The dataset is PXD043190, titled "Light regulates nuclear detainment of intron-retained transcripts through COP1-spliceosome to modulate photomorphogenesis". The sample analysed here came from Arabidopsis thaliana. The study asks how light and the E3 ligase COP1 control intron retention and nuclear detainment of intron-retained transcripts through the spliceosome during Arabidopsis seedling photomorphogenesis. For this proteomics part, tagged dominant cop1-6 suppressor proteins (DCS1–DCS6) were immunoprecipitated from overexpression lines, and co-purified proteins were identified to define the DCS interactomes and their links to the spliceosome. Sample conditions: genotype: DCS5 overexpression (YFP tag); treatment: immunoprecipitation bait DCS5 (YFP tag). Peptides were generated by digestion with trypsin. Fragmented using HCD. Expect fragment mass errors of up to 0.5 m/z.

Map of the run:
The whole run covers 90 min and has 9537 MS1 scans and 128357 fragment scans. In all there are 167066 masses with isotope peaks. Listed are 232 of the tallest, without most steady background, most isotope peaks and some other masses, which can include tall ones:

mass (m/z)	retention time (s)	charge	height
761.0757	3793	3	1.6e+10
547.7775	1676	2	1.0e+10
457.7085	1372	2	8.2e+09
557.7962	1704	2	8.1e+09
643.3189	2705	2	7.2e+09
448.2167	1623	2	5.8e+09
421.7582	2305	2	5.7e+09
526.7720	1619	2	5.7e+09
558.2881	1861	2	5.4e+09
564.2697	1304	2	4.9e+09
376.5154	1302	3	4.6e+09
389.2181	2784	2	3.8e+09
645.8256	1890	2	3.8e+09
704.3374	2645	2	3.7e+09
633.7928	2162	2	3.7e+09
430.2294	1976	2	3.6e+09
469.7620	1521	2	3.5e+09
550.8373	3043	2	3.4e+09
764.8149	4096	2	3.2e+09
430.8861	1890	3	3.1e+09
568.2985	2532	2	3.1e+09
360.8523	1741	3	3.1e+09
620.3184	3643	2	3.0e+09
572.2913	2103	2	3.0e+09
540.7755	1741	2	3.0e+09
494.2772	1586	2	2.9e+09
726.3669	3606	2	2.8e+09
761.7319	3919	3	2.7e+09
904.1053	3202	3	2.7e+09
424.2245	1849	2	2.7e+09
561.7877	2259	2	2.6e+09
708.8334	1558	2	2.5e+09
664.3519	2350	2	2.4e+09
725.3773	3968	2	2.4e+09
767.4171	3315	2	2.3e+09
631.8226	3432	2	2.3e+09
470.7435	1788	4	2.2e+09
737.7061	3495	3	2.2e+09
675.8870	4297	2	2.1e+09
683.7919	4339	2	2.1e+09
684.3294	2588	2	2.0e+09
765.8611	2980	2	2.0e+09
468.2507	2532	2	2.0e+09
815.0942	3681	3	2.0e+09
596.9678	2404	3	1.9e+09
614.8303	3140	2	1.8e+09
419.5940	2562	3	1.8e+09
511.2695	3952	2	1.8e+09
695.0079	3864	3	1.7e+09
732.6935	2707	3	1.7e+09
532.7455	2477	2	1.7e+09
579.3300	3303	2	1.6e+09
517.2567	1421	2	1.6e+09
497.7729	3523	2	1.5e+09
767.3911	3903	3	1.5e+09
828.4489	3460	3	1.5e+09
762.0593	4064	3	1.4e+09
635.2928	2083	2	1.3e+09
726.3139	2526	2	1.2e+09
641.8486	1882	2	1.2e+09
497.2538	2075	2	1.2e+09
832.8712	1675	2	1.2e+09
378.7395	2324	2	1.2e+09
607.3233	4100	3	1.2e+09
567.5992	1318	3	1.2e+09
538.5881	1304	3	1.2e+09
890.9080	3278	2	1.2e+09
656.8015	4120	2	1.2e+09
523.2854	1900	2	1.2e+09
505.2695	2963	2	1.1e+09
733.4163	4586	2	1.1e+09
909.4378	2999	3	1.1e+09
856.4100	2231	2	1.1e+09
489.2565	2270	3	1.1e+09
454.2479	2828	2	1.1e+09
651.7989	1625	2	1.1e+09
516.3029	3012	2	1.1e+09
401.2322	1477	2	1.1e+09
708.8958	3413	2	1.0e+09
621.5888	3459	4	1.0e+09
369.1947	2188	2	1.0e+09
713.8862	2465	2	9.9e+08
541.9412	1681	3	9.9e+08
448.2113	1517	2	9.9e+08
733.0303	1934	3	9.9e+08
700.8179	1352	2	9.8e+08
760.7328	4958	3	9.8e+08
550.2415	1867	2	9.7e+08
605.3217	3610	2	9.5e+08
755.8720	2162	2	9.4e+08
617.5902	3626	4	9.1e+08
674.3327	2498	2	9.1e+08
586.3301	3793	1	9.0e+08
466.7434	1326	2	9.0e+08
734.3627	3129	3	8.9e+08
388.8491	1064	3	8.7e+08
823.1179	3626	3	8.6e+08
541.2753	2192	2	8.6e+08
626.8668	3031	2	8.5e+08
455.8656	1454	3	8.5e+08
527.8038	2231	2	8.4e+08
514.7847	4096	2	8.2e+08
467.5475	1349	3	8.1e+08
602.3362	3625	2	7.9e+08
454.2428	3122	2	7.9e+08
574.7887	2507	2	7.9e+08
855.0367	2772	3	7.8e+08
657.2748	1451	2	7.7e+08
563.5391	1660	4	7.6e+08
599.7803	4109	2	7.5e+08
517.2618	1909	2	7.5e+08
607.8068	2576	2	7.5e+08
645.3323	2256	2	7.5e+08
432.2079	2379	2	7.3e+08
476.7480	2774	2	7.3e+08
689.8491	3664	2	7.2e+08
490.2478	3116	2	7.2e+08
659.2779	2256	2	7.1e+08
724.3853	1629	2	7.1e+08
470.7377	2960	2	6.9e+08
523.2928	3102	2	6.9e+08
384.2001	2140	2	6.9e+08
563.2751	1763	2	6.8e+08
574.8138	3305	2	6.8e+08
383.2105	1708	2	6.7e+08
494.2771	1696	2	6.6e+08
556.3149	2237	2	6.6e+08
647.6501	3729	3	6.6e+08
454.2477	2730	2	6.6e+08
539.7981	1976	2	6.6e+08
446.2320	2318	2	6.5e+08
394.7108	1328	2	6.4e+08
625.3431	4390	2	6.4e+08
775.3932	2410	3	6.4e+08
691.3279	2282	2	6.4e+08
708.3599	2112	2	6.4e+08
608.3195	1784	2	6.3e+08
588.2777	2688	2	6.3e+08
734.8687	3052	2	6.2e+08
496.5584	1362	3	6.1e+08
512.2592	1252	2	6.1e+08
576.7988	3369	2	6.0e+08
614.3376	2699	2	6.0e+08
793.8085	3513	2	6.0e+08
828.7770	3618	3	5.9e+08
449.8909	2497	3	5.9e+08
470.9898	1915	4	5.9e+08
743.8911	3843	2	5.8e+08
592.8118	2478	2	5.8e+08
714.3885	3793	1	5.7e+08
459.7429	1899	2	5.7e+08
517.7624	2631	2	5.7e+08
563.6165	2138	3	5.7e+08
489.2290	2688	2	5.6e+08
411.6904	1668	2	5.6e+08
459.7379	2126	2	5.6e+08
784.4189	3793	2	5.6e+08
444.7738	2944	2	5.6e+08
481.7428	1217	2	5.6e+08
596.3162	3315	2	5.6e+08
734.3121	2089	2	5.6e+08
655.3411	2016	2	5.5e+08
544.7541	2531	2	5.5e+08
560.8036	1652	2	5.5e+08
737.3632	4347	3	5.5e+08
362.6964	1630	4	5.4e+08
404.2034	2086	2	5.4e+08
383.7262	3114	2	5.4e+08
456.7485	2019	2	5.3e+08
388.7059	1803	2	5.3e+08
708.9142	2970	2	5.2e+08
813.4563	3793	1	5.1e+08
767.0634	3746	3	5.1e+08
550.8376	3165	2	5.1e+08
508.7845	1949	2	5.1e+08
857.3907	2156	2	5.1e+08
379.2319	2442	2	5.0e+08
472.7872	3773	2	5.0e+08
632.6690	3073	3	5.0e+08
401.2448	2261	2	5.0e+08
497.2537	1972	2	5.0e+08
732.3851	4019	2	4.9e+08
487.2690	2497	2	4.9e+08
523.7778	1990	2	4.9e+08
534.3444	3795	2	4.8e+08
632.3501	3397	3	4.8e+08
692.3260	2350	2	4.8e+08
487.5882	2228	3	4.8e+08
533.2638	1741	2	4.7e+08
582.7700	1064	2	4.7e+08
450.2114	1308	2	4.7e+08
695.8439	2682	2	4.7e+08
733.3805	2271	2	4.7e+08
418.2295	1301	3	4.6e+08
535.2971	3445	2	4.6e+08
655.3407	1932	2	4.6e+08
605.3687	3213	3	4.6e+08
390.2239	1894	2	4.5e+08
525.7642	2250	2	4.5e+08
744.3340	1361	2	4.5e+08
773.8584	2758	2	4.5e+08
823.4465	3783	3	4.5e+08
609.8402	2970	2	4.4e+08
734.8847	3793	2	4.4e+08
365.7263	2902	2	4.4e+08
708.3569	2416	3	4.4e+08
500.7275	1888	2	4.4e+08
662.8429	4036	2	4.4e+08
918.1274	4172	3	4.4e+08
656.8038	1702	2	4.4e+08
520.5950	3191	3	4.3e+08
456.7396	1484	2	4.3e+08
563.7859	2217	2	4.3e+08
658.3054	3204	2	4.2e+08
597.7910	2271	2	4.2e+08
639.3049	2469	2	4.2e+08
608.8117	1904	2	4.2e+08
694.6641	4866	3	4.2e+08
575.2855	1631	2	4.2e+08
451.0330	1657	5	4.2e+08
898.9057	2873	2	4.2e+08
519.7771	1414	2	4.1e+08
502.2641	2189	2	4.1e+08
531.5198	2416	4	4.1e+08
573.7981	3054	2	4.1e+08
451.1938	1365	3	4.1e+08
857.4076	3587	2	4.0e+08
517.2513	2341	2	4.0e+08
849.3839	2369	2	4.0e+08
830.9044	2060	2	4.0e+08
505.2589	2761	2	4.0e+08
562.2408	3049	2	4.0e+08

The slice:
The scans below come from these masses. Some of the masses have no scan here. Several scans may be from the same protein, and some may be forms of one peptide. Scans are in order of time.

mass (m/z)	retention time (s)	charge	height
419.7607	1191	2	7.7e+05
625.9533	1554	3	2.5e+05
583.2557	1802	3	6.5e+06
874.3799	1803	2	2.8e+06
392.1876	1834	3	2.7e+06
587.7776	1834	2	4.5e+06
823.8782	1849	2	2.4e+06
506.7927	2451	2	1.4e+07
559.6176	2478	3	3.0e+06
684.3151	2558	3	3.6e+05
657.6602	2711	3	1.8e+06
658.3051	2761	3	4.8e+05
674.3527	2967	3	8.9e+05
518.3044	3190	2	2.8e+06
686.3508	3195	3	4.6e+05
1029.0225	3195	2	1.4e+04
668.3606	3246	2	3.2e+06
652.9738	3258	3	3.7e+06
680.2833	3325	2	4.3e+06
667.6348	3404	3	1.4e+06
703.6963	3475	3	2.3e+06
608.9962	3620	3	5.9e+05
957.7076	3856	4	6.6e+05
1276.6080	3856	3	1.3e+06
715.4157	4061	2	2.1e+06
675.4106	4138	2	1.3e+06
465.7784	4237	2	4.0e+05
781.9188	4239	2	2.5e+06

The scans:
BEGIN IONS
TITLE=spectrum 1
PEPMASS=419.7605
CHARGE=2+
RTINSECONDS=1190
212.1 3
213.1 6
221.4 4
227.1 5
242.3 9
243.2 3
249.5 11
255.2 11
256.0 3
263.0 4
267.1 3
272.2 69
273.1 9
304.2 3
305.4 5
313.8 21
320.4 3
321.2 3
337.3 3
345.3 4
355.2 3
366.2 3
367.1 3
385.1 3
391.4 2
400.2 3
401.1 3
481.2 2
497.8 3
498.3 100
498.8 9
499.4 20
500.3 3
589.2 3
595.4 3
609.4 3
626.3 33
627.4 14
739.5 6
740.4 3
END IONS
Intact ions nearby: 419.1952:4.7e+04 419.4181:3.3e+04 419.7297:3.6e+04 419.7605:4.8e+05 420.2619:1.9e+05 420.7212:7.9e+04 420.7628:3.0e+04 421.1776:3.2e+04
Peaks accounted for: 272.2 is y2, 498.3 is y4, 249.5 is y4(2+), 626.3 is y5, 313.8 is y5(2+), 739.5 is y6, 213.1 is b2, 255.2 is y2-NH3, 481.2 is y4-NH3, 609.4 is y5-NH3, 627.4 is y5 13C, 740.4 is y6 13C
Proposed sequence: VLKPEPR (99%)
Protein: Protein HLB1 (HLB1, Q9FHY8)

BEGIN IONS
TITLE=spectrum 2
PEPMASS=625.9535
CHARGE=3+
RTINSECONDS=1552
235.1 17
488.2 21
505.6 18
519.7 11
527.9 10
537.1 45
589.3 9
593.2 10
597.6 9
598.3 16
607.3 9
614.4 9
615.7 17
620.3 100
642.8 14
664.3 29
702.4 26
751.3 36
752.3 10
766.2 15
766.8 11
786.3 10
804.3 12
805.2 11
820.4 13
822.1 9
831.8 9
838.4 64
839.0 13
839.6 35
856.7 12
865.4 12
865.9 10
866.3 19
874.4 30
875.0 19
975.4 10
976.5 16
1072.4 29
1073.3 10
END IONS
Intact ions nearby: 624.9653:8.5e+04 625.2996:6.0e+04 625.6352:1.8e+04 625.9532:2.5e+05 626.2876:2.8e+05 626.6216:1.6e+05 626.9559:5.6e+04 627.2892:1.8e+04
Peaks accounted for: 593.2 is y5, 664.3 is y6, 751.3 is y7, 838.4 is y8, 975.4 is y9, 1072.4 is y10, 537.1 is y10(2+), 615.7 is y12(2+), 766.2 is y15(2+), 874.4 is y17(2+), 804.3 is b8, 519.7 is b10(2+), 642.8 is b13(2+), 820.4 is y8-H2O, 527.9 is y10-H2O(2+), 865.4 is y17-H2O(2+), 786.3 is b8-H2O, 488.2 is y9(2+) or y4-H2O, 620.3 is parent-H2O(3+), 752.3 is y7 13C, 1073.3 is y10 13C
Proposed sequence: KSEEGDGTPHSSASPFSR (99%)
Protein: Protein HLB1 (HLB1, Q9FHY8)

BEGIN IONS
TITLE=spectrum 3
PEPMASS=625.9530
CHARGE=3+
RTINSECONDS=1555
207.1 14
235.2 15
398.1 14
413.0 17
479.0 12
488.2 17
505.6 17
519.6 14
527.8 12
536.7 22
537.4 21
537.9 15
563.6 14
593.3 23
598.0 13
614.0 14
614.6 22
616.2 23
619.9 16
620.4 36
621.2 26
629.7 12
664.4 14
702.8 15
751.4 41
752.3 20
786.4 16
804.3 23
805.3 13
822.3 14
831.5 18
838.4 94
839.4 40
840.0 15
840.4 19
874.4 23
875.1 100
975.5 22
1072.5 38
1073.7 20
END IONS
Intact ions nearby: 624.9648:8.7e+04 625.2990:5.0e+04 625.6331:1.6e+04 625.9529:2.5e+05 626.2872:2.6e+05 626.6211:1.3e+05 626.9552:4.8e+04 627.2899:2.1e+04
The same precursor as scan 2 and at about the same time. Shared peaks include that scan's y6, y7, y8, y9, y10, y10(2+), y12(2+) and y17(2+).
Peaks accounted for: 593.3 is y5, 664.4 is y6, 751.4 is y7, 838.4 is y8, 975.5 is y9, 1072.5 is y10, 536.7 is y10(2+), 616.2 is y12(2+), 874.4 is y17(2+), 804.3 is b8, 519.6 is b10(2+), 563.6 is b11(2+), 527.8 is y10-H2O(2+), 786.4 is b8-H2O, 488.2 is y9(2+) or y4-H2O, 752.3 is y7 13C, 805.3 is b8 13C, 839.4 is y8 13C, 1073.7 is y10 13C
Proposed sequence: KSEEGDGTPHSSASPFSR (90%)
Protein: Protein HLB1 (HLB1, Q9FHY8)

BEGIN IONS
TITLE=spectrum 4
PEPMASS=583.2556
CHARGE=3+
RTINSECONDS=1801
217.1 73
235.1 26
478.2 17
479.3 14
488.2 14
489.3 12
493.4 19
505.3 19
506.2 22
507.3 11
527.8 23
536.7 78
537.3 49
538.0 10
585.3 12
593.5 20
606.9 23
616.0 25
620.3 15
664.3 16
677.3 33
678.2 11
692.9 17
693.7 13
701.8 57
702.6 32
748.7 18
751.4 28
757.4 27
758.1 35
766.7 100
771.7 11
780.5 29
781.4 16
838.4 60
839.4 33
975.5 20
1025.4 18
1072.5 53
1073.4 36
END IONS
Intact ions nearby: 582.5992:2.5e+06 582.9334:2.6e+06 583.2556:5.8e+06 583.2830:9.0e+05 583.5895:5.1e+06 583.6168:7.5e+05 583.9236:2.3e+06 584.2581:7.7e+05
Relative to scan 3, this peptide measures about 128.09 Da lighter. Shared peaks include scan 3's y5, y6, y7, y8, y9, y10, y10(2+) and y12(2+).
Peaks accounted for: 506.2 is y4, 593.5 is y5, 664.3 is y6, 751.4 is y7, 838.4 is y8, 975.5 is y9, 1072.5 is y10, 536.7 is y10(2+), 616.0 is y12(2+), 701.8 is y14(2+), 766.7 is y15(2+), 217.1 is b2, 527.8 is y10-H2O(2+), 606.9 is y12-H2O(2+), 692.9 is y14-H2O(2+), 757.4 is y15-H2O(2+), 488.2 is y9(2+) or y4-H2O, 839.4 is y8 13C, 1073.4 is y10 13C
Proposed sequence: SEEGDGTPHSSASPFSR (99%)
Protein: Protein HLB1 (HLB1, Q9FHY8)

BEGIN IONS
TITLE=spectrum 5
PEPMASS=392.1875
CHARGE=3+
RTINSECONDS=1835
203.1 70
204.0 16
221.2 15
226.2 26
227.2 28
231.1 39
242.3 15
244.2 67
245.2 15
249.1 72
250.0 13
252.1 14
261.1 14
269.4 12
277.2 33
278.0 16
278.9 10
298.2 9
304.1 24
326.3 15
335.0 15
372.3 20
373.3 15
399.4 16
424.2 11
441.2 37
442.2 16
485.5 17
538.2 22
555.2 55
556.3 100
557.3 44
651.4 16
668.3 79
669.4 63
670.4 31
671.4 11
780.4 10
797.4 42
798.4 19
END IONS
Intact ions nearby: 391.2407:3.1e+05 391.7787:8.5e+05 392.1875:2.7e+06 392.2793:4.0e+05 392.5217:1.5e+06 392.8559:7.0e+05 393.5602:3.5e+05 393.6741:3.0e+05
Peaks accounted for: 304.1 is y2, 441.2 is y3, 221.2 is y3(2+), 555.2 is y4, 668.3 is y5, 335.0 is y5(2+), 797.4 is y6, 399.4 is y6(2+), 231.1 is b2, 424.2 is y3-NH3, 538.2 is y4-NH3, 780.4 is y6-NH3, 203.1 is a2, 798.4 is y6 13C
Proposed sequence: TEFELNHER (99%)
Protein: Protein HLB1 (HLB1, Q9FHY8)

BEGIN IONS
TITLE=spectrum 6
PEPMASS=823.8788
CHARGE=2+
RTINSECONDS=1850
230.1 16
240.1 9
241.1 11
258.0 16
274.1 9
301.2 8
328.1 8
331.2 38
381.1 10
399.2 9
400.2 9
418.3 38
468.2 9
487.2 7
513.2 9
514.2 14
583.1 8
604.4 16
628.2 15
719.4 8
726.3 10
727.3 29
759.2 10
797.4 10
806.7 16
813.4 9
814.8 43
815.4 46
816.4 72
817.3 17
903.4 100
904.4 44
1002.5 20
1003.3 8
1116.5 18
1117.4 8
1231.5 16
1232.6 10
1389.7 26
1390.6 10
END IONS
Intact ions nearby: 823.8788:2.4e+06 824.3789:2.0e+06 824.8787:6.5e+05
Peaks accounted for: 331.2 is y3, 418.3 is y4, 604.4 is y6, 719.4 is y7, 816.4 is y8, 903.4 is y9, 1002.5 is y10, 1116.5 is y11, 1231.5 is y12, 1389.7 is y14, 258.0 is b2, 400.2 is y4-H2O, 240.1 is b2-H2O, 241.1 is b2-NH3, 328.1 is b3-NH3, 399.2 is b4-NH3, 513.2 is b5-H2O, 514.2 is b5-NH3, 628.2 is b6-NH3, 726.3 is b7-H2O, 727.3 is b7-NH3, 813.4 is b8-H2O, 230.1 is a2, 814.8 is parent-H2O(2+), 817.3 is y8 13C, 904.4 is y9 13C, 1003.3 is y10 13C, 1117.4 is y11 13C, 1232.6 is y12 13C, 1390.6 is y14 13C
Proposed sequence: QESADNVSPDSVSPSK (99%)
Protein: Protein HLB1 (HLB1, Q9FHY8)

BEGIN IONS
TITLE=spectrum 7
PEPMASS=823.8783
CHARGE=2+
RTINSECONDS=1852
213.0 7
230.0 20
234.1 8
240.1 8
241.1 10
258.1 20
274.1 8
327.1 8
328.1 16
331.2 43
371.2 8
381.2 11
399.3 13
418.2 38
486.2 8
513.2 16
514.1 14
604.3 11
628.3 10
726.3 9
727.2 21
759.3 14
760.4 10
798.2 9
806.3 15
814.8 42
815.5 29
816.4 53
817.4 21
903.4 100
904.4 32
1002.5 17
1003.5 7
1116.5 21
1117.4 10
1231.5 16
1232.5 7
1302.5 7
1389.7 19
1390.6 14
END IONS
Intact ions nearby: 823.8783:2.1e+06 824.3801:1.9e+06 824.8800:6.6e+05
The same precursor as scan 6 and at about the same time. The peaks in common include scan 6's y4, y6, y8, y9, y10, y11, y12 and y14.
Peaks accounted for: 234.1 is y2, 331.2 is y3, 418.2 is y4, 604.3 is y6, 816.4 is y8, 903.4 is y9, 1002.5 is y10, 1116.5 is y11, 1231.5 is y12, 1302.5 is y13, 1389.7 is y14, 258.1 is b2, 240.1 is b2-H2O, 241.1 is b2-NH3, 327.1 is b3-H2O, 328.1 is b3-NH3, 399.3 is b4-NH3, 513.2 is b5-H2O, 628.3 is b6-NH3, 726.3 is b7-H2O, 727.2 is b7-NH3, 230.0 is a2, 814.8 is parent-H2O(2+), 817.4 is y8 13C, 904.4 is y9 13C, 1003.5 is y10 13C, 1117.4 is y11 13C, 1232.5 is y12 13C, 1390.6 is y14 13C
Proposed sequence: QESADNVSPDSVSPSK (99%)
Protein: Protein HLB1 (HLB1, Q9FHY8)

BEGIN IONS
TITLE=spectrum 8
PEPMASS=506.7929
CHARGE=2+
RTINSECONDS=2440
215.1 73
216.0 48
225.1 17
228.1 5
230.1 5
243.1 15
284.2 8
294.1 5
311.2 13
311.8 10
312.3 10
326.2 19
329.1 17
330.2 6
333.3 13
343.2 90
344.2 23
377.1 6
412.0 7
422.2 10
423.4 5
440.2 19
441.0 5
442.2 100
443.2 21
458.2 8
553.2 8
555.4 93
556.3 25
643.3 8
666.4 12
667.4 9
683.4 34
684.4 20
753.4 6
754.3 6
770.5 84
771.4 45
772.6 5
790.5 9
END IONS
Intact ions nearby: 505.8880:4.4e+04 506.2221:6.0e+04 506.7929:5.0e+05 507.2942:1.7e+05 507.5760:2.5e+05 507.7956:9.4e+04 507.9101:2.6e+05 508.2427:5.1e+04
Peaks accounted for: 343.2 is y3, 442.2 is y4, 555.4 is y5, 683.4 is y6, 770.5 is y7, 243.1 is b2, 458.2 is b4, 228.1 is y2-H2O, 326.2 is y3-NH3, 666.4 is y6-NH3, 753.4 is y7-NH3, 225.1 is b2-H2O, 440.2 is b4-H2O, 553.2 is b5-H2O, 215.1 is a2, 441.0 is b4-H2O 13C, 443.2 is y4 13C, 556.3 is y5 13C, 771.4 is y7 13C
Proposed sequence: ELSQIVPAR (99%)
Protein: Protein HLB1 (HLB1, Q9FHY8)

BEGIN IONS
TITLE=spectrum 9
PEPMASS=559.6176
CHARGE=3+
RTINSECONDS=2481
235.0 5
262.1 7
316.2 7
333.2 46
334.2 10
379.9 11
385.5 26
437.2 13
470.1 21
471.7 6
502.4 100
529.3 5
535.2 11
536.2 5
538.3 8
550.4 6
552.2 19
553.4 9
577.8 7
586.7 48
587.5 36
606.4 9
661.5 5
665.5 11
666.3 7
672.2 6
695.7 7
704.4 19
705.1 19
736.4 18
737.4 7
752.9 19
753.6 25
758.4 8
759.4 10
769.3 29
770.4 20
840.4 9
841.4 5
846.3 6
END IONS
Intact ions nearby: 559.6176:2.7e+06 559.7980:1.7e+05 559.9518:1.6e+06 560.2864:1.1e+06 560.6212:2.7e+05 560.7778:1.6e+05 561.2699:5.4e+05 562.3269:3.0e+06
Peaks accounted for: 333.2 is y2, 535.2 is y4, 672.2 is y5, 769.3 is y6, 840.4 is y7, 577.8 is y10(2+), 704.4 is y13(2+), 470.1 is y13(3+), 752.9 is y14(2+), 502.4 is y14(3+), 316.2 is y2-NH3, 385.5 is y6(2+) or y10(3+), 606.4 is y11(2+) or b13-H2O(2+), 536.2 is y4 13C, 841.4 is y7 13C
Proposed sequence: TAPPVGNSLAPHSDWK (99%)
Protein: Protein HLB1 (HLB1, Q9FHY8)

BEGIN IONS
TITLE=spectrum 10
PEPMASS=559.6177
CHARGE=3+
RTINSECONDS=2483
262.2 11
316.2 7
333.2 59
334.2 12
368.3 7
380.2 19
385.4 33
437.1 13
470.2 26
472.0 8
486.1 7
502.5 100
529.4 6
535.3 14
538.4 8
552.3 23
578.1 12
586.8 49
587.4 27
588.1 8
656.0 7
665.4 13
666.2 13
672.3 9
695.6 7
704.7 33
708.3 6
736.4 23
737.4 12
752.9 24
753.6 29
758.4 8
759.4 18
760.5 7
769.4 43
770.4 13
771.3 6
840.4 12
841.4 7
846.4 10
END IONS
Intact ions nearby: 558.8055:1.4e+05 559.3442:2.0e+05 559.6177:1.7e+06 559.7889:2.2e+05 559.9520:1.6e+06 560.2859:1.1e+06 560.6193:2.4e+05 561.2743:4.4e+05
Same precursor as scan 9 and at about the same time. Shared peaks include scan 9's y5, y6, y7, y10(2+), y13(2+), y13(3+), y14(2+) and y14(3+).
Peaks accounted for: 333.2 is y2, 535.3 is y4, 672.3 is y5, 769.4 is y6, 385.4 is y6(2+), 840.4 is y7, 578.1 is y10(2+), 656.0 is y12(2+), 704.7 is y13(2+), 470.2 is y13(3+), 752.9 is y14(2+), 502.5 is y14(3+), 316.2 is y2-NH3, 695.6 is y13-H2O(2+), 770.4 is y6 13C, 841.4 is y7 13C
Proposed sequence: TAPPVGNSLAPHSDWK (99%)
Protein: Protein HLB1 (HLB1, Q9FHY8)

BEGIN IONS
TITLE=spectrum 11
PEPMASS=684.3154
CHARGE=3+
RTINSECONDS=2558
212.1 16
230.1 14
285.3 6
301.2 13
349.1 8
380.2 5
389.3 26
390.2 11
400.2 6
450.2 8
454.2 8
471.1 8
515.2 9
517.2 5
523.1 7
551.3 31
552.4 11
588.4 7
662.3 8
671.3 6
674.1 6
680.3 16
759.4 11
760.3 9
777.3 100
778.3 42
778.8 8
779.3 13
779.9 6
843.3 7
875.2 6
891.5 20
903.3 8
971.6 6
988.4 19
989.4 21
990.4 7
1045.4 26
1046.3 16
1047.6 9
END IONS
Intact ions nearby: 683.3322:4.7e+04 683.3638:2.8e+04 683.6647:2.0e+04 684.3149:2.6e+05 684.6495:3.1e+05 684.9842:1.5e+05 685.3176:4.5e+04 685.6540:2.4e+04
Peaks accounted for: 349.1 is y3, 450.2 is y4, 551.3 is y5, 680.3 is y6, 777.3 is y7, 389.3 is y7(2+), 891.5 is y8, 988.4 is y9, 1045.4 is y10, 285.3 is b3, 400.2 is b4, 471.1 is b5, 843.3 is b9, 662.3 is y6-H2O, 759.4 is y7-H2O, 971.6 is y9-NH3, 454.2 is b5-NH3, 989.4 is b10-NH3, 671.3 is a7, 552.4 is y5 13C, 778.3 is y7 13C, 1046.3 is y10 13C
Proposed sequence: AVNDALDSGYGPNPETTSSR (99%)
Protein: Ubiquinone biosynthesis monooxygenase COQ6, mitochondrial (COQ6, A0A5S9XFA2)

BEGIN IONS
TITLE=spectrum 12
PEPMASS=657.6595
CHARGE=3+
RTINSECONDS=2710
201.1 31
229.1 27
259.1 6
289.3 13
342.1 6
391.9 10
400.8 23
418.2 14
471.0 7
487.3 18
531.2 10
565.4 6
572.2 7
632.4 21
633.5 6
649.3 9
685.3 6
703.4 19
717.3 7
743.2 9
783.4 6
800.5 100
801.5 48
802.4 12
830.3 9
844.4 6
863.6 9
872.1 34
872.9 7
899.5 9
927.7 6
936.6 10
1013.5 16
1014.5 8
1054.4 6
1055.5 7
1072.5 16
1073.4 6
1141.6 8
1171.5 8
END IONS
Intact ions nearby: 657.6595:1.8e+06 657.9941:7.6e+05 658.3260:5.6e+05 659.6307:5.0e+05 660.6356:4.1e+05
Peaks accounted for: 289.3 is y3, 418.2 is y4, 531.2 is y5, 632.4 is y6, 703.4 is y7, 800.5 is y8, 400.8 is y8(2+), 899.5 is y9, 1013.5 is y10, 1141.6 is y11, 743.2 is y14(2+), 872.1 is y16(2+), 936.6 is y17(2+), 229.1 is b2, 487.3 is b4, 717.3 is b6, 830.3 is b7, 1072.5 is b9, 1171.5 is b10, 783.4 is y8-NH3, 927.7 is y17-H2O(2+), 1055.5 is b9-NH3, 201.1 is a2, 633.5 is y6 13C, 801.5 is y8 13C, 1014.5 is y10 13C, 1073.4 is b9 13C
Proposed sequence: VEEEDDIKNVPATIEGGR (99%)
Protein: Dihydrolipoyllysine-residue acetyltransferase component 1 of pyruvate dehydrogenase complex, mitochondrial (LTA3, Q0WQF7)

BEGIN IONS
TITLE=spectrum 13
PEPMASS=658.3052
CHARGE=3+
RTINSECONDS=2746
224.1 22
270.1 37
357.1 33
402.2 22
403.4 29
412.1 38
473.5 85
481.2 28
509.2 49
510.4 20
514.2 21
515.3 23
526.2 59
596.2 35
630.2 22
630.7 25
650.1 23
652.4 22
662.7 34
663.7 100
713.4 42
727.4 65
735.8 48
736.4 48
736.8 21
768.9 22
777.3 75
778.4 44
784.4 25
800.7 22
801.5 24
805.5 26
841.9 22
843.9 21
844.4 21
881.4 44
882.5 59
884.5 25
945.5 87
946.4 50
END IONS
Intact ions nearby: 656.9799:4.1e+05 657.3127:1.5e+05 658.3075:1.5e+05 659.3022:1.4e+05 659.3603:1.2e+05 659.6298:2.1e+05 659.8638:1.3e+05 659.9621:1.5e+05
Peaks accounted for: 402.2 is y3, 515.3 is y4, 630.2 is y5, 777.3 is y6, 945.5 is y8, 473.5 is y8(2+), 735.8 is y13(2+), 270.1 is b3-H2O, 357.1 is b4-H2O, 778.4 is y6 13C, 946.4 is y8 13C
Proposed sequence: ESASQPAENNPAM[+15.9949]DLINR (90%)
Protein: Protein HLB1 (HLB1, Q9FHY8)

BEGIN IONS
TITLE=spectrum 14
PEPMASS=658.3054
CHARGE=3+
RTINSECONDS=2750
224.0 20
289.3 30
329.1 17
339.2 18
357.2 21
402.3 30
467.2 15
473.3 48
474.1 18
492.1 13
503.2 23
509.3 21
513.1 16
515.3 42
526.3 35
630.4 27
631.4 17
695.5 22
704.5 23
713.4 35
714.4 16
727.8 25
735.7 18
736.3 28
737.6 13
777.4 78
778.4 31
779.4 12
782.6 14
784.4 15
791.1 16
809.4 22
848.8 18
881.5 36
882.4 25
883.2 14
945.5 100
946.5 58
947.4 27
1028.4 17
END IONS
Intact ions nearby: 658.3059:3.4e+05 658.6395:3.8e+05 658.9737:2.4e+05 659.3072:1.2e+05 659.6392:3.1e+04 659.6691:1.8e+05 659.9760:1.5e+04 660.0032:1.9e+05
The same precursor as scan 13 and at about the same time. Shared peaks include that scan's y3, y4, y5, y6, y8, y8(2+) and y13(2+).
Peaks accounted for: 289.3 is y2, 402.3 is y3, 515.3 is y4, 630.4 is y5, 777.4 is y6, 945.5 is y8, 473.3 is y8(2+), 736.3 is y13(2+), 503.2 is b5, 1028.4 is b10, 791.1 is y14-H2O(2+), 357.2 is b4-H2O, 778.4 is y6 13C, 946.5 is y8 13C
Proposed sequence: ESASQPAENNPAM[+15.9949]DLINR (90%)
Protein: Protein HLB1 (HLB1, Q9FHY8)

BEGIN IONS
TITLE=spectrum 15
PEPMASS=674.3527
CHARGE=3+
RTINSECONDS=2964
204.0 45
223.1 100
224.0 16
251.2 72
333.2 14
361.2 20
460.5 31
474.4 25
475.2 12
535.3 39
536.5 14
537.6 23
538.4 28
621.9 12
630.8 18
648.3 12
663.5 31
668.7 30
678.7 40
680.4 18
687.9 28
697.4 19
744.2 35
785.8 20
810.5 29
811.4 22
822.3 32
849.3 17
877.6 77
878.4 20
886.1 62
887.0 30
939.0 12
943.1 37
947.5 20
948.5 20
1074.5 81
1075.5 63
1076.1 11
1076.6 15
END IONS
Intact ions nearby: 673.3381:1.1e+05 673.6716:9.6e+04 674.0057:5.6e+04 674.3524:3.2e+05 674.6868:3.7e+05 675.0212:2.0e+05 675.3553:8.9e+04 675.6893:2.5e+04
Peaks accounted for: 204.0 is y2, 333.2 is y3, 648.3 is y6, 1074.5 is y10, 537.6 is y10(2+), 822.3 is y15(2+), 886.1 is y16(2+), 251.2 is b2, 810.5 is b7, 947.5 is b8, 474.4 is b8(2+), 630.8 is b11(2+), 361.2 is b3-H2O, 621.9 is b11-H2O(2+), 223.1 is a2, 535.3 is y5 or b5, 744.2 is b13(2+) or y13(2+), 668.7 is parent-H2O(3+), 1075.5 is y10 13C
Proposed sequence: HIQGVQFHPESIITTEGK (99%)
Protein: Anthranilate synthase beta subunit 1, chloroplastic (ASB1, Q42565) (or a close relative)

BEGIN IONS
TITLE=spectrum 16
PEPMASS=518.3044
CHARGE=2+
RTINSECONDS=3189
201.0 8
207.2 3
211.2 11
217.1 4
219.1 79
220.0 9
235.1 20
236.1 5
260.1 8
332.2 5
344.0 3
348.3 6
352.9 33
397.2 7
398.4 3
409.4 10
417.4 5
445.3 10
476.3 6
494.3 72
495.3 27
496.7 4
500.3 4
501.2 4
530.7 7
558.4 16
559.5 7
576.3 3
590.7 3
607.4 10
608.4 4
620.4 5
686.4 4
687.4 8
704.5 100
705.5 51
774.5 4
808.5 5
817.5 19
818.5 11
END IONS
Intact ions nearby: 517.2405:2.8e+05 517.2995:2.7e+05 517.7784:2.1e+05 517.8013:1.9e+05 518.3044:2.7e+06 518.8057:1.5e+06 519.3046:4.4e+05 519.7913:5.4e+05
Peaks accounted for: 260.1 is y2, 397.2 is y3, 494.3 is y4, 607.4 is y5, 704.5 is y6, 352.9 is y6(2+), 817.5 is y7, 409.4 is y7(2+), 219.1 is b2, 332.2 is b3, 445.3 is b8(2+), 476.3 is y4-H2O, 686.4 is y6-H2O, 687.4 is y6-NH3, 201.0 is b2-H2O, 495.3 is y4 13C, 608.4 is y5 13C, 705.5 is y6 13C, 818.5 is y7 13C
Proposed sequence: SMLPLPHLK (99%)
Protein: Protein HLB1 (HLB1, Q9FHY8)

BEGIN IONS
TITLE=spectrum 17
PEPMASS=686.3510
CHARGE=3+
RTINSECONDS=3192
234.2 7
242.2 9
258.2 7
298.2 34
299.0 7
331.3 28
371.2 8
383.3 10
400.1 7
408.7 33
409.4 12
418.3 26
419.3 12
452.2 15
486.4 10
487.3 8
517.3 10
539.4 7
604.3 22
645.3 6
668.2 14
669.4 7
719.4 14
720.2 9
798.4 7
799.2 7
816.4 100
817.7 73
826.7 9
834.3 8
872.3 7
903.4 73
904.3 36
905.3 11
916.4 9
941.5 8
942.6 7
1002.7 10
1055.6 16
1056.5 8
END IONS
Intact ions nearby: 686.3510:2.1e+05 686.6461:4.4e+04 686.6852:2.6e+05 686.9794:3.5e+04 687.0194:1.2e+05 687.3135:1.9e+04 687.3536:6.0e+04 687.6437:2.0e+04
Compared with scan 6, this peptide measures about 410.29 Da heavier. Recurring here: that scan's y3, y4, y6, y7, y8, y9 and y10. Moved by the same mass: that scan's b2 to 668.2 (b6 here).
Peaks accounted for: 234.2 is y2, 331.3 is y3, 418.3 is y4, 517.3 is y5, 604.3 is y6, 719.4 is y7, 816.4 is y8, 408.7 is y8(2+), 903.4 is y9, 452.2 is y9(2+), 1002.7 is y10, 298.2 is b3, 539.4 is b5, 668.2 is b6, 826.7 is b8, 941.5 is b9, 1055.6 is b10, 798.4 is y8-H2O, 383.3 is a4, 720.2 is y7 13C, 904.3 is y9 13C, 1056.5 is b10 13C
Proposed sequence: ALILQESADNVSPDSVSPSK (99%)
Protein: Protein HLB1 (HLB1, Q9FHY8)

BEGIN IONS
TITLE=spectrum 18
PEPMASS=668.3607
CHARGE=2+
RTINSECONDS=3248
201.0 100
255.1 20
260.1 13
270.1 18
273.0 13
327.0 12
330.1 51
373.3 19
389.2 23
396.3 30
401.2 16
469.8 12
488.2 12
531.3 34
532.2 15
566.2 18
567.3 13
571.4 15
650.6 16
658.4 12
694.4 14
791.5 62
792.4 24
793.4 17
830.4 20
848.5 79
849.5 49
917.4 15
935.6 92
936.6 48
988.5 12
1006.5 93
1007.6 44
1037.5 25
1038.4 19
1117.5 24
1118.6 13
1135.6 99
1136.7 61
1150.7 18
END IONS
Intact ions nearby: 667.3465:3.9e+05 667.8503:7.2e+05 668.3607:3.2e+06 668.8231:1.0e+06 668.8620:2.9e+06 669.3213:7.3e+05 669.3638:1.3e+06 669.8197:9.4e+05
Peaks accounted for: 260.1 is y2, 373.3 is y3, 531.3 is y5, 694.4 is y6, 791.5 is y7, 396.3 is y7(2+), 848.5 is y8, 935.6 is y9, 1006.5 is y10, 1135.6 is y11, 201.0 is b2, 330.1 is b3, 401.2 is b4, 488.2 is b5, 830.4 is y8-H2O, 917.4 is y9-H2O, 988.5 is y10-H2O, 1117.5 is y11-H2O, 532.2 is y5 13C, 792.4 is y7 13C, 849.5 is y8 13C, 936.6 is y9 13C, 1007.6 is y10 13C, 1136.7 is y11 13C
Proposed sequence: SIEASGPYGTLLK (99%)
Protein: Dihydrolipoyllysine-residue acetyltransferase component 1 of pyruvate dehydrogenase complex, mitochondrial (LTA3, Q0WQF7)

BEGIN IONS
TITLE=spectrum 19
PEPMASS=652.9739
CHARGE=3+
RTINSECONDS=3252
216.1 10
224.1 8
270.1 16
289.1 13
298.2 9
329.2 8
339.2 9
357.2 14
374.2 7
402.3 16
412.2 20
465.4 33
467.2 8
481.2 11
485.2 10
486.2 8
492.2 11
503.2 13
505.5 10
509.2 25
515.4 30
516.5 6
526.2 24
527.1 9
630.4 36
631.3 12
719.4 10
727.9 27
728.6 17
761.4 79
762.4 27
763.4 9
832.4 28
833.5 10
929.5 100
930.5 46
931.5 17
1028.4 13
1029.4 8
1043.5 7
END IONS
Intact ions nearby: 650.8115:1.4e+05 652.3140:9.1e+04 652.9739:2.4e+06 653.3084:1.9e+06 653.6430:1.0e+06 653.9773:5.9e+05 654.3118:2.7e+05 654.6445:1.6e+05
Compared with scan 13, the neutral mass is about 15.99 Da lighter. Recurring here: scan 13's y3, y4 and y5. Shifted by that mass, divided by the ion's charge: that scan's y6 to 761.4, y8 to 929.5, y8(2+) to 465.4, y13(2+) to 727.9.
Peaks accounted for: 289.1 is y2, 402.3 is y3, 515.4 is y4, 630.4 is y5, 761.4 is y6, 832.4 is y7, 929.5 is y8, 465.4 is y8(2+), 1043.5 is y9, 727.9 is y13(2+), 503.2 is b5, 1028.4 is b10, 270.1 is b3-H2O, 357.2 is b4-H2O, 485.2 is b5-H2O, 516.5 is y4 13C, 631.3 is y5 13C, 762.4 is y6 13C, 833.5 is y7 13C, 930.5 is y8 13C, 1029.4 is b10 13C
Proposed sequence: ESASQPAENNPAMDLINR (99%)
Protein: Protein HLB1 (HLB1, Q9FHY8)

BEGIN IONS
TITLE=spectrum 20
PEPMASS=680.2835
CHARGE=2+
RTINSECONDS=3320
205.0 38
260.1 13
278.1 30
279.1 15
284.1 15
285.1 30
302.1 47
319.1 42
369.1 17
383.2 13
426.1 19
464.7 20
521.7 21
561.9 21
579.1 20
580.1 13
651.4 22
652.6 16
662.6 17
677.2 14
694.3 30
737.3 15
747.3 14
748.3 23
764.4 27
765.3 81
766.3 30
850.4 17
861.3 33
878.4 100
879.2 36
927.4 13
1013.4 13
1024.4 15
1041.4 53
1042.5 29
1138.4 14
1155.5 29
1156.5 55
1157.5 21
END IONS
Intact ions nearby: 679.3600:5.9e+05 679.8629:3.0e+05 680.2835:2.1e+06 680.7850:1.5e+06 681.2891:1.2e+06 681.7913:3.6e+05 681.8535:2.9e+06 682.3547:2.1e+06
Peaks accounted for: 205.0 is y1, 319.1 is y2, 579.1 is b5, 694.3 is b6, 765.3 is b7, 383.2 is b7(2+), 878.4 is b8, 1041.4 is b9, 1155.5 is b10, 302.1 is y2-NH3, 764.4 is y6-NH3, 677.2 is b6-NH3, 747.3 is b7-H2O, 748.3 is b7-NH3, 861.3 is b8-NH3, 1024.4 is b9-NH3, 1138.4 is b10-NH3, 737.3 is a7, 1013.4 is a9, 766.3 is b7 13C, 879.2 is b8 13C, 1042.5 is b9 13C
Proposed sequence: NPDDHDALYNW (99%)
Protein: Protein HLB1 (HLB1, Q9FHY8)

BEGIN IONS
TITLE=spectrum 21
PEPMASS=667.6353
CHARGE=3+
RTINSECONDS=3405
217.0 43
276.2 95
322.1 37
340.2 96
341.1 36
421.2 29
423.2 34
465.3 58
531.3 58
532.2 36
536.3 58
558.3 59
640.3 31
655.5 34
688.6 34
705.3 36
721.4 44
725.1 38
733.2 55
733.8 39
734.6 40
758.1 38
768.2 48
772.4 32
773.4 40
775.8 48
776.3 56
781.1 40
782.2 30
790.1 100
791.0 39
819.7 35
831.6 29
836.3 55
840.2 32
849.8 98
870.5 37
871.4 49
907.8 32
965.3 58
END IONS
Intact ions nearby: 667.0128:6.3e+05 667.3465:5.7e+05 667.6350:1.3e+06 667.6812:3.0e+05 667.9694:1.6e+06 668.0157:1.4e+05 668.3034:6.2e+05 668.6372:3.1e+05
Peaks accounted for: 276.2 is y3, 423.2 is y4, 536.3 is y5, 322.1 is b3, 421.2 is b4, 558.3 is b5, 721.4 is b6, 836.3 is b7, 965.3 is b8, 640.3 is b11(2+), 705.3 is b12(2+), 733.2 is b13(2+), 790.1 is b14(2+), 831.6 is y15-H2O(2+)
Proposed sequence: SSM[+15.9949]VHYDEKGEEGLFSGL (99%)
Protein: Anthranilate synthase beta subunit 1, chloroplastic (ASB1, Q42565) (or a close relative)

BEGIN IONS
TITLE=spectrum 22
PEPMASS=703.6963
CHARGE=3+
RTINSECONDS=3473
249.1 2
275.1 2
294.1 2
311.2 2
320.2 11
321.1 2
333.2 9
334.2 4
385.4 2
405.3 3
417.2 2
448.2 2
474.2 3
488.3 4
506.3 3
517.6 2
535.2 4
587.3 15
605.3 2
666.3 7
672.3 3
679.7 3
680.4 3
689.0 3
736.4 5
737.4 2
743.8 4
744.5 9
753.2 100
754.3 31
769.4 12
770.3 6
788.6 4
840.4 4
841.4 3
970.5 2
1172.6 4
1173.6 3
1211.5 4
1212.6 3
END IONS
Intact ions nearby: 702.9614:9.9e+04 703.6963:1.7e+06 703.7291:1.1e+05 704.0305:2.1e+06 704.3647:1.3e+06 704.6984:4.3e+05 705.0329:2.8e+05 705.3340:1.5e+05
Against scan 10, the neutral mass is about 432.24 Da heavier. Shared peaks include that scan's y2, y4, y5, y6, y7 and y14(2+).
Peaks accounted for: 333.2 is y2, 448.2 is y3, 535.2 is y4, 672.3 is y5, 769.4 is y6, 840.4 is y7, 1211.5 is y11, 753.2 is y14(2+), 788.6 is y15(2+), 320.2 is b3, 605.3 is b6, 744.5 is y14-NH3(2+), 587.3 is b6-H2O, 405.3 is a4, 506.3 is a5, 770.3 is y6 13C, 841.4 is y7 13C, 1212.6 is y11 13C
Proposed sequence: VGYLTAPPVGNSLAPHSDWK (99%)
Protein: Protein HLB1 (HLB1, Q9FHY8)

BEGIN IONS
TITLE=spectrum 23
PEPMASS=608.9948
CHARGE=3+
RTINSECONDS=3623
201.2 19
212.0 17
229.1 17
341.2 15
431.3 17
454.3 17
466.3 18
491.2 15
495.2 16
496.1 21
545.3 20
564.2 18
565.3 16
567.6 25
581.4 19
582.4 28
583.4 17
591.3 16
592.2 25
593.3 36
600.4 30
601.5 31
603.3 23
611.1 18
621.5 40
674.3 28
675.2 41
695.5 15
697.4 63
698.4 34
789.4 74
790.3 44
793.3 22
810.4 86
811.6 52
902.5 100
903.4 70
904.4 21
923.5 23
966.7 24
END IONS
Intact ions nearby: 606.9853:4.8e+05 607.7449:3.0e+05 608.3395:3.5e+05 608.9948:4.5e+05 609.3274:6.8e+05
Peaks accounted for: 431.3 is y4, 545.3 is y5, 674.3 is y6, 789.4 is y7, 902.5 is y8, 229.1 is b2, 454.3 is b4, 697.4 is b6, 810.4 is b7, 923.5 is b8, 201.2 is a2, 603.3 is parent-H2O(3+), 698.4 is b6 13C, 790.3 is y7 13C, 811.6 is b7 13C, 903.4 is y8 13C
Proposed sequence: DLKPENLLLDENGNLK (85%); else DLKPENLLIDENGNLK (10%)
Protein: CBL-interacting serine/threonine-protein kinase 12 (CIPK12, Q9SN43) (or a close relative)

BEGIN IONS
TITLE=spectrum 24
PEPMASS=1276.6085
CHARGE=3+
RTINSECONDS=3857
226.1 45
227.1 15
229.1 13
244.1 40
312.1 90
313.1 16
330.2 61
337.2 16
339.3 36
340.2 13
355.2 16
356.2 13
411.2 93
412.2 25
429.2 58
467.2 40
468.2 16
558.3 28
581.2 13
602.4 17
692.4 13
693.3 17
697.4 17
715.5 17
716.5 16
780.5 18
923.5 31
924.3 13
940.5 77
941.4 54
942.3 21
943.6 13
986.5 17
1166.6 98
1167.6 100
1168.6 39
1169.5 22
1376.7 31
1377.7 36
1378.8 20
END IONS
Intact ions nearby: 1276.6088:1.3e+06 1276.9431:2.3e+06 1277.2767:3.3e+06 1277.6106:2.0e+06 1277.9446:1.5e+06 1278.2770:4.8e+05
Peaks accounted for: 244.1 is y2, 602.4 is y5, 715.5 is y6, 940.5 is y8, 1166.6 is y10, 1376.7 is y12, 229.1 is b2, 330.2 is b3, 429.2 is b4, 558.3 is b5, 226.1 is y2-H2O, 355.2 is y3-H2O, 697.4 is y6-H2O, 923.5 is y8-NH3, 312.1 is b3-H2O, 411.2 is b4-H2O, 1377.7 is b13-H2O, 412.2 is b4-H2O 13C, 924.3 is y8-NH3 13C, 941.4 is y8 13C, 1378.8 is b13-H2O 13C
Proposed sequence: [+42.0106]-ADTVEEPQLQNGAAPAESETEQNPIPEPQLQTEPK (90%)
Protein: Protein HLB1 (HLB1, Q9FHY8)

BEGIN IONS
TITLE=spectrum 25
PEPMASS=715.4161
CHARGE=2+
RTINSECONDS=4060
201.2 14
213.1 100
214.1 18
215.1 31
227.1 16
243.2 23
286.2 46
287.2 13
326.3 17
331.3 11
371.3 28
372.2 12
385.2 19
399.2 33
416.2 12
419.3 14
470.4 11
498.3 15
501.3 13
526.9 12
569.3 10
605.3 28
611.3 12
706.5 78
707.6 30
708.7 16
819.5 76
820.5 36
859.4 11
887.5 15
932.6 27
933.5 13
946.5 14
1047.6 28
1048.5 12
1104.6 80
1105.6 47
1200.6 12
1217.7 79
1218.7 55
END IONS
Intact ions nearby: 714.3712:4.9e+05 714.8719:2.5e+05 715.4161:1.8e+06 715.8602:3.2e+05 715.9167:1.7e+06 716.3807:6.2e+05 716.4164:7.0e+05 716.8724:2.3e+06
Peaks accounted for: 419.3 is y4, 605.3 is y6, 819.5 is y8, 932.6 is y9, 1047.6 is y10, 1104.6 is y11, 1217.7 is y12, 213.1 is b2, 326.3 is b3, 498.3 is b5, 611.3 is b6, 501.3 is y5-NH3, 1200.6 is y12-NH3, 470.4 is a5, 820.5 is y8 13C, 933.5 is y9 13C, 1048.5 is y10 13C, 1105.6 is y11 13C, 1218.7 is y12 13C
Proposed sequence: LVLGDIITSVNGTK (99%)
Protein: Protease Do-like 1, chloroplastic (DEGP1, O22609)

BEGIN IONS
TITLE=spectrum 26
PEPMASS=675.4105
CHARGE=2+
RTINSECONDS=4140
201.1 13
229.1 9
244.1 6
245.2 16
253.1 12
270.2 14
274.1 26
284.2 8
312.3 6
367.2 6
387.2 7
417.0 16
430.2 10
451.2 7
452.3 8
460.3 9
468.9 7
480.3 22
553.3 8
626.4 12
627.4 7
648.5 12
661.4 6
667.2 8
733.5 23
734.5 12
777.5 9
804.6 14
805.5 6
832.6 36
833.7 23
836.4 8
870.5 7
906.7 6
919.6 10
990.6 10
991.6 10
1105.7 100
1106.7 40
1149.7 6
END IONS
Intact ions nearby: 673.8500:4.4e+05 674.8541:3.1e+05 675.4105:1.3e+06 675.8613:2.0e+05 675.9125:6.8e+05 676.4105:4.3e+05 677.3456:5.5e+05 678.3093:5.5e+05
Peaks accounted for: 245.2 is y2, 870.5 is y9, 270.2 is b2, 367.2 is b3, 480.3 is b4, 733.5 is b7, 832.6 is b8, 417.0 is b8(2+), 919.6 is b9, 460.3 is b9(2+), 990.6 is b10, 1105.7 is b11, 553.3 is b11(2+), 253.1 is b2-NH3, 452.3 is a4, 648.5 is a6, 804.6 is a8, 734.5 is b7 13C, 833.7 is b8 13C, 1106.7 is b11 13C
Proposed sequence: LRPIPVGVSADLL (99%)
Protein: Protease Do-like 1, chloroplastic (DEGP1, O22609)

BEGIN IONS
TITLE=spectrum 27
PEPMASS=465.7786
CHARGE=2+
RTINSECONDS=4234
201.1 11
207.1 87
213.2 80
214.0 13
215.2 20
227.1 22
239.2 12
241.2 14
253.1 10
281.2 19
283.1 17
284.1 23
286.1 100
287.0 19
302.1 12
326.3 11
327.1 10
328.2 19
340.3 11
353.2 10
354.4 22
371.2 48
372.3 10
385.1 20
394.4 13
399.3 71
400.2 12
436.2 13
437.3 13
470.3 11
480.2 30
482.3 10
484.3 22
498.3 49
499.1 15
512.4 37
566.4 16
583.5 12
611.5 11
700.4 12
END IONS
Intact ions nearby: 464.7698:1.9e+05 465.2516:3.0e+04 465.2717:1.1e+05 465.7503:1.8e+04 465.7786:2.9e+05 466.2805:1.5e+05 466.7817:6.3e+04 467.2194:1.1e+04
Compared with scan 25, the neutral mass is about 499.28 Da lighter. The peaks in common include that scan's b2, b3, b5 and b6.
Peaks accounted for: 207.1 is y2, 213.2 is b2, 326.3 is b3, 498.3 is b5, 611.5 is b6, 302.1 is y3-H2O, 700.4 is y7-H2O, 480.2 is b5-H2O, 499.1 is b5 13C
Proposed sequence: LVLGDIITS (98%)
Protein: Protease Do-like 1, chloroplastic (DEGP1, O22609)

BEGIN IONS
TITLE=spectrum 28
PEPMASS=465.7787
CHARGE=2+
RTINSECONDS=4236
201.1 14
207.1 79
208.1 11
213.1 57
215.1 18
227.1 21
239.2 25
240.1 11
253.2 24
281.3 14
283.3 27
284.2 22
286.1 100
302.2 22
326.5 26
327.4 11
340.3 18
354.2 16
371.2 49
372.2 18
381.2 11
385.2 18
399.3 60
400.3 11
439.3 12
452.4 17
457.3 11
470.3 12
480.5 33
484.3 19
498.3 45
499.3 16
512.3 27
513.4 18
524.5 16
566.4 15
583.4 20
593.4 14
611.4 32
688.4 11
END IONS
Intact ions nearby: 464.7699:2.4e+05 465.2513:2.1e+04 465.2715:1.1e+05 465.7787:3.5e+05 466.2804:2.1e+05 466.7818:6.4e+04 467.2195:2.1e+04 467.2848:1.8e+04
Same precursor as scan 27 and at about the same time. The peaks in common include scan 27's b2, b5, b6 and y2.
Peaks accounted for: 207.1 is y2, 213.1 is b2, 498.3 is b5, 611.4 is b6, 302.2 is y3-H2O, 593.4 is b6-H2O, 499.3 is b5 13C
Proposed sequence: LVLGDIITS (95%)
Protein: Protease Do-like 1, chloroplastic (DEGP1, O22609)

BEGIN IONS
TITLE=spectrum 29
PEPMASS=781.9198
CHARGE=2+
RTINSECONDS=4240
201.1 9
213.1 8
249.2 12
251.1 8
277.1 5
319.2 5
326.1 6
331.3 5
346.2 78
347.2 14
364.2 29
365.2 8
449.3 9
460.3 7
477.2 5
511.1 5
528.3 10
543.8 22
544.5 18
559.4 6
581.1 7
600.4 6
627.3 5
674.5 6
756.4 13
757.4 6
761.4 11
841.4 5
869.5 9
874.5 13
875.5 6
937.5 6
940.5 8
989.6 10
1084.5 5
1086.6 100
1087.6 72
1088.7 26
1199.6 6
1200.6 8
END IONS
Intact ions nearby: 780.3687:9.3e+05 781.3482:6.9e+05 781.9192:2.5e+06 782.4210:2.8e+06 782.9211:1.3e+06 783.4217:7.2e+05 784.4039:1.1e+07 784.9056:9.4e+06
Peaks accounted for: -
Proposed sequence: none found

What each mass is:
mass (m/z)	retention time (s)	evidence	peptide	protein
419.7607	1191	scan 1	VLKPEPR	HLB1
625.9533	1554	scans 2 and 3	KSEEGDGTPHSSASPFSR	HLB1
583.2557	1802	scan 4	SEEGDGTPHSSASPFSR	HLB1
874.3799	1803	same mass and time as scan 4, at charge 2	SEEGDGTPHSSASPFSR	HLB1
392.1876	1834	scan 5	TEFELNHER	HLB1
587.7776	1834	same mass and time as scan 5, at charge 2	TEFELNHER	HLB1
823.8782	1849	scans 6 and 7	QESADNVSPDSVSPSK	HLB1
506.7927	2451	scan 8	ELSQIVPAR	HLB1
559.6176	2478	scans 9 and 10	TAPPVGNSLAPHSDWK	HLB1
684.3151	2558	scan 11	AVNDALDSGYGPNPETTSSR	COQ6
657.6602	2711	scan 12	VEEEDDIKNVPATIEGGR	LTA3
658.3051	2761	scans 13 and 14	ESASQPAENNPAM[+15.9949]DLINR	HLB1
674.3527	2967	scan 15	HIQGVQFHPESIITTEGK	ASB1 (or a close relative)
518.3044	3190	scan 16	SMLPLPHLK	HLB1
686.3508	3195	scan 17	ALILQESADNVSPDSVSPSK	HLB1
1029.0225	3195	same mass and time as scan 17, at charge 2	ALILQESADNVSPDSVSPSK	HLB1
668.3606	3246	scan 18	SIEASGPYGTLLK	LTA3
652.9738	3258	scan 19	ESASQPAENNPAMDLINR	HLB1
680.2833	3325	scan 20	NPDDHDALYNW	HLB1
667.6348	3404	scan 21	SSM[+15.9949]VHYDEKGEEGLFSGL	ASB1 (or a close relative)
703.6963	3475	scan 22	VGYLTAPPVGNSLAPHSDWK	HLB1
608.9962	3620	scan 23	DLKPENLLLDENGNLK	CIPK12 (or a close relative)
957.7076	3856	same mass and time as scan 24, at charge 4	[+42.0106]-ADTVEEPQLQNGAAPAESETEQNPIPEPQLQTEPK	HLB1
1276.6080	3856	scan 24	[+42.0106]-ADTVEEPQLQNGAAPAESETEQNPIPEPQLQTEPK	HLB1
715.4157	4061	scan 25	LVLGDIITSVNGTK	DEGP1
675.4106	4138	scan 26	LRPIPVGVSADLL	DEGP1
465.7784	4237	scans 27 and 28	LVLGDIITS	DEGP1
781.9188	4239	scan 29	no label	-

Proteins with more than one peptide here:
- Scans 1, 2, 3, 4, 5, 6, 7, 8, 9, 10, 13, 14, 16, 17, 19, 20, 22 and 24: 13 peptides of Protein HLB1 (HLB1, Q9FHY8). These scans cover residues 2-36, 155-190, 219-249, 328-336, 424-452, 454-462 and 466-472 of its 565 residues.
- Scans 12 and 18: 2 peptides of Dihydrolipoyllysine-residue acetyltransferase component 1 of pyruvate dehydrogenase complex, mitochondrial (LTA3, Q0WQF7). These scans cover residues 161-178 and 348-360 of its 637 residues.
- Scans 15 and 21: 2 peptides of Anthranilate synthase beta subunit 1, chloroplastic (ASB1, Q42565). These scans cover residues 178-195 and 240-257 of its 276 residues. Each could also come from a close relative.
- Scans 25, 26, 27 and 28: 3 peptides of Protease Do-like 1, chloroplastic (DEGP1, O22609). These scans cover residues 216-228 and 382-395 of its 439 residues.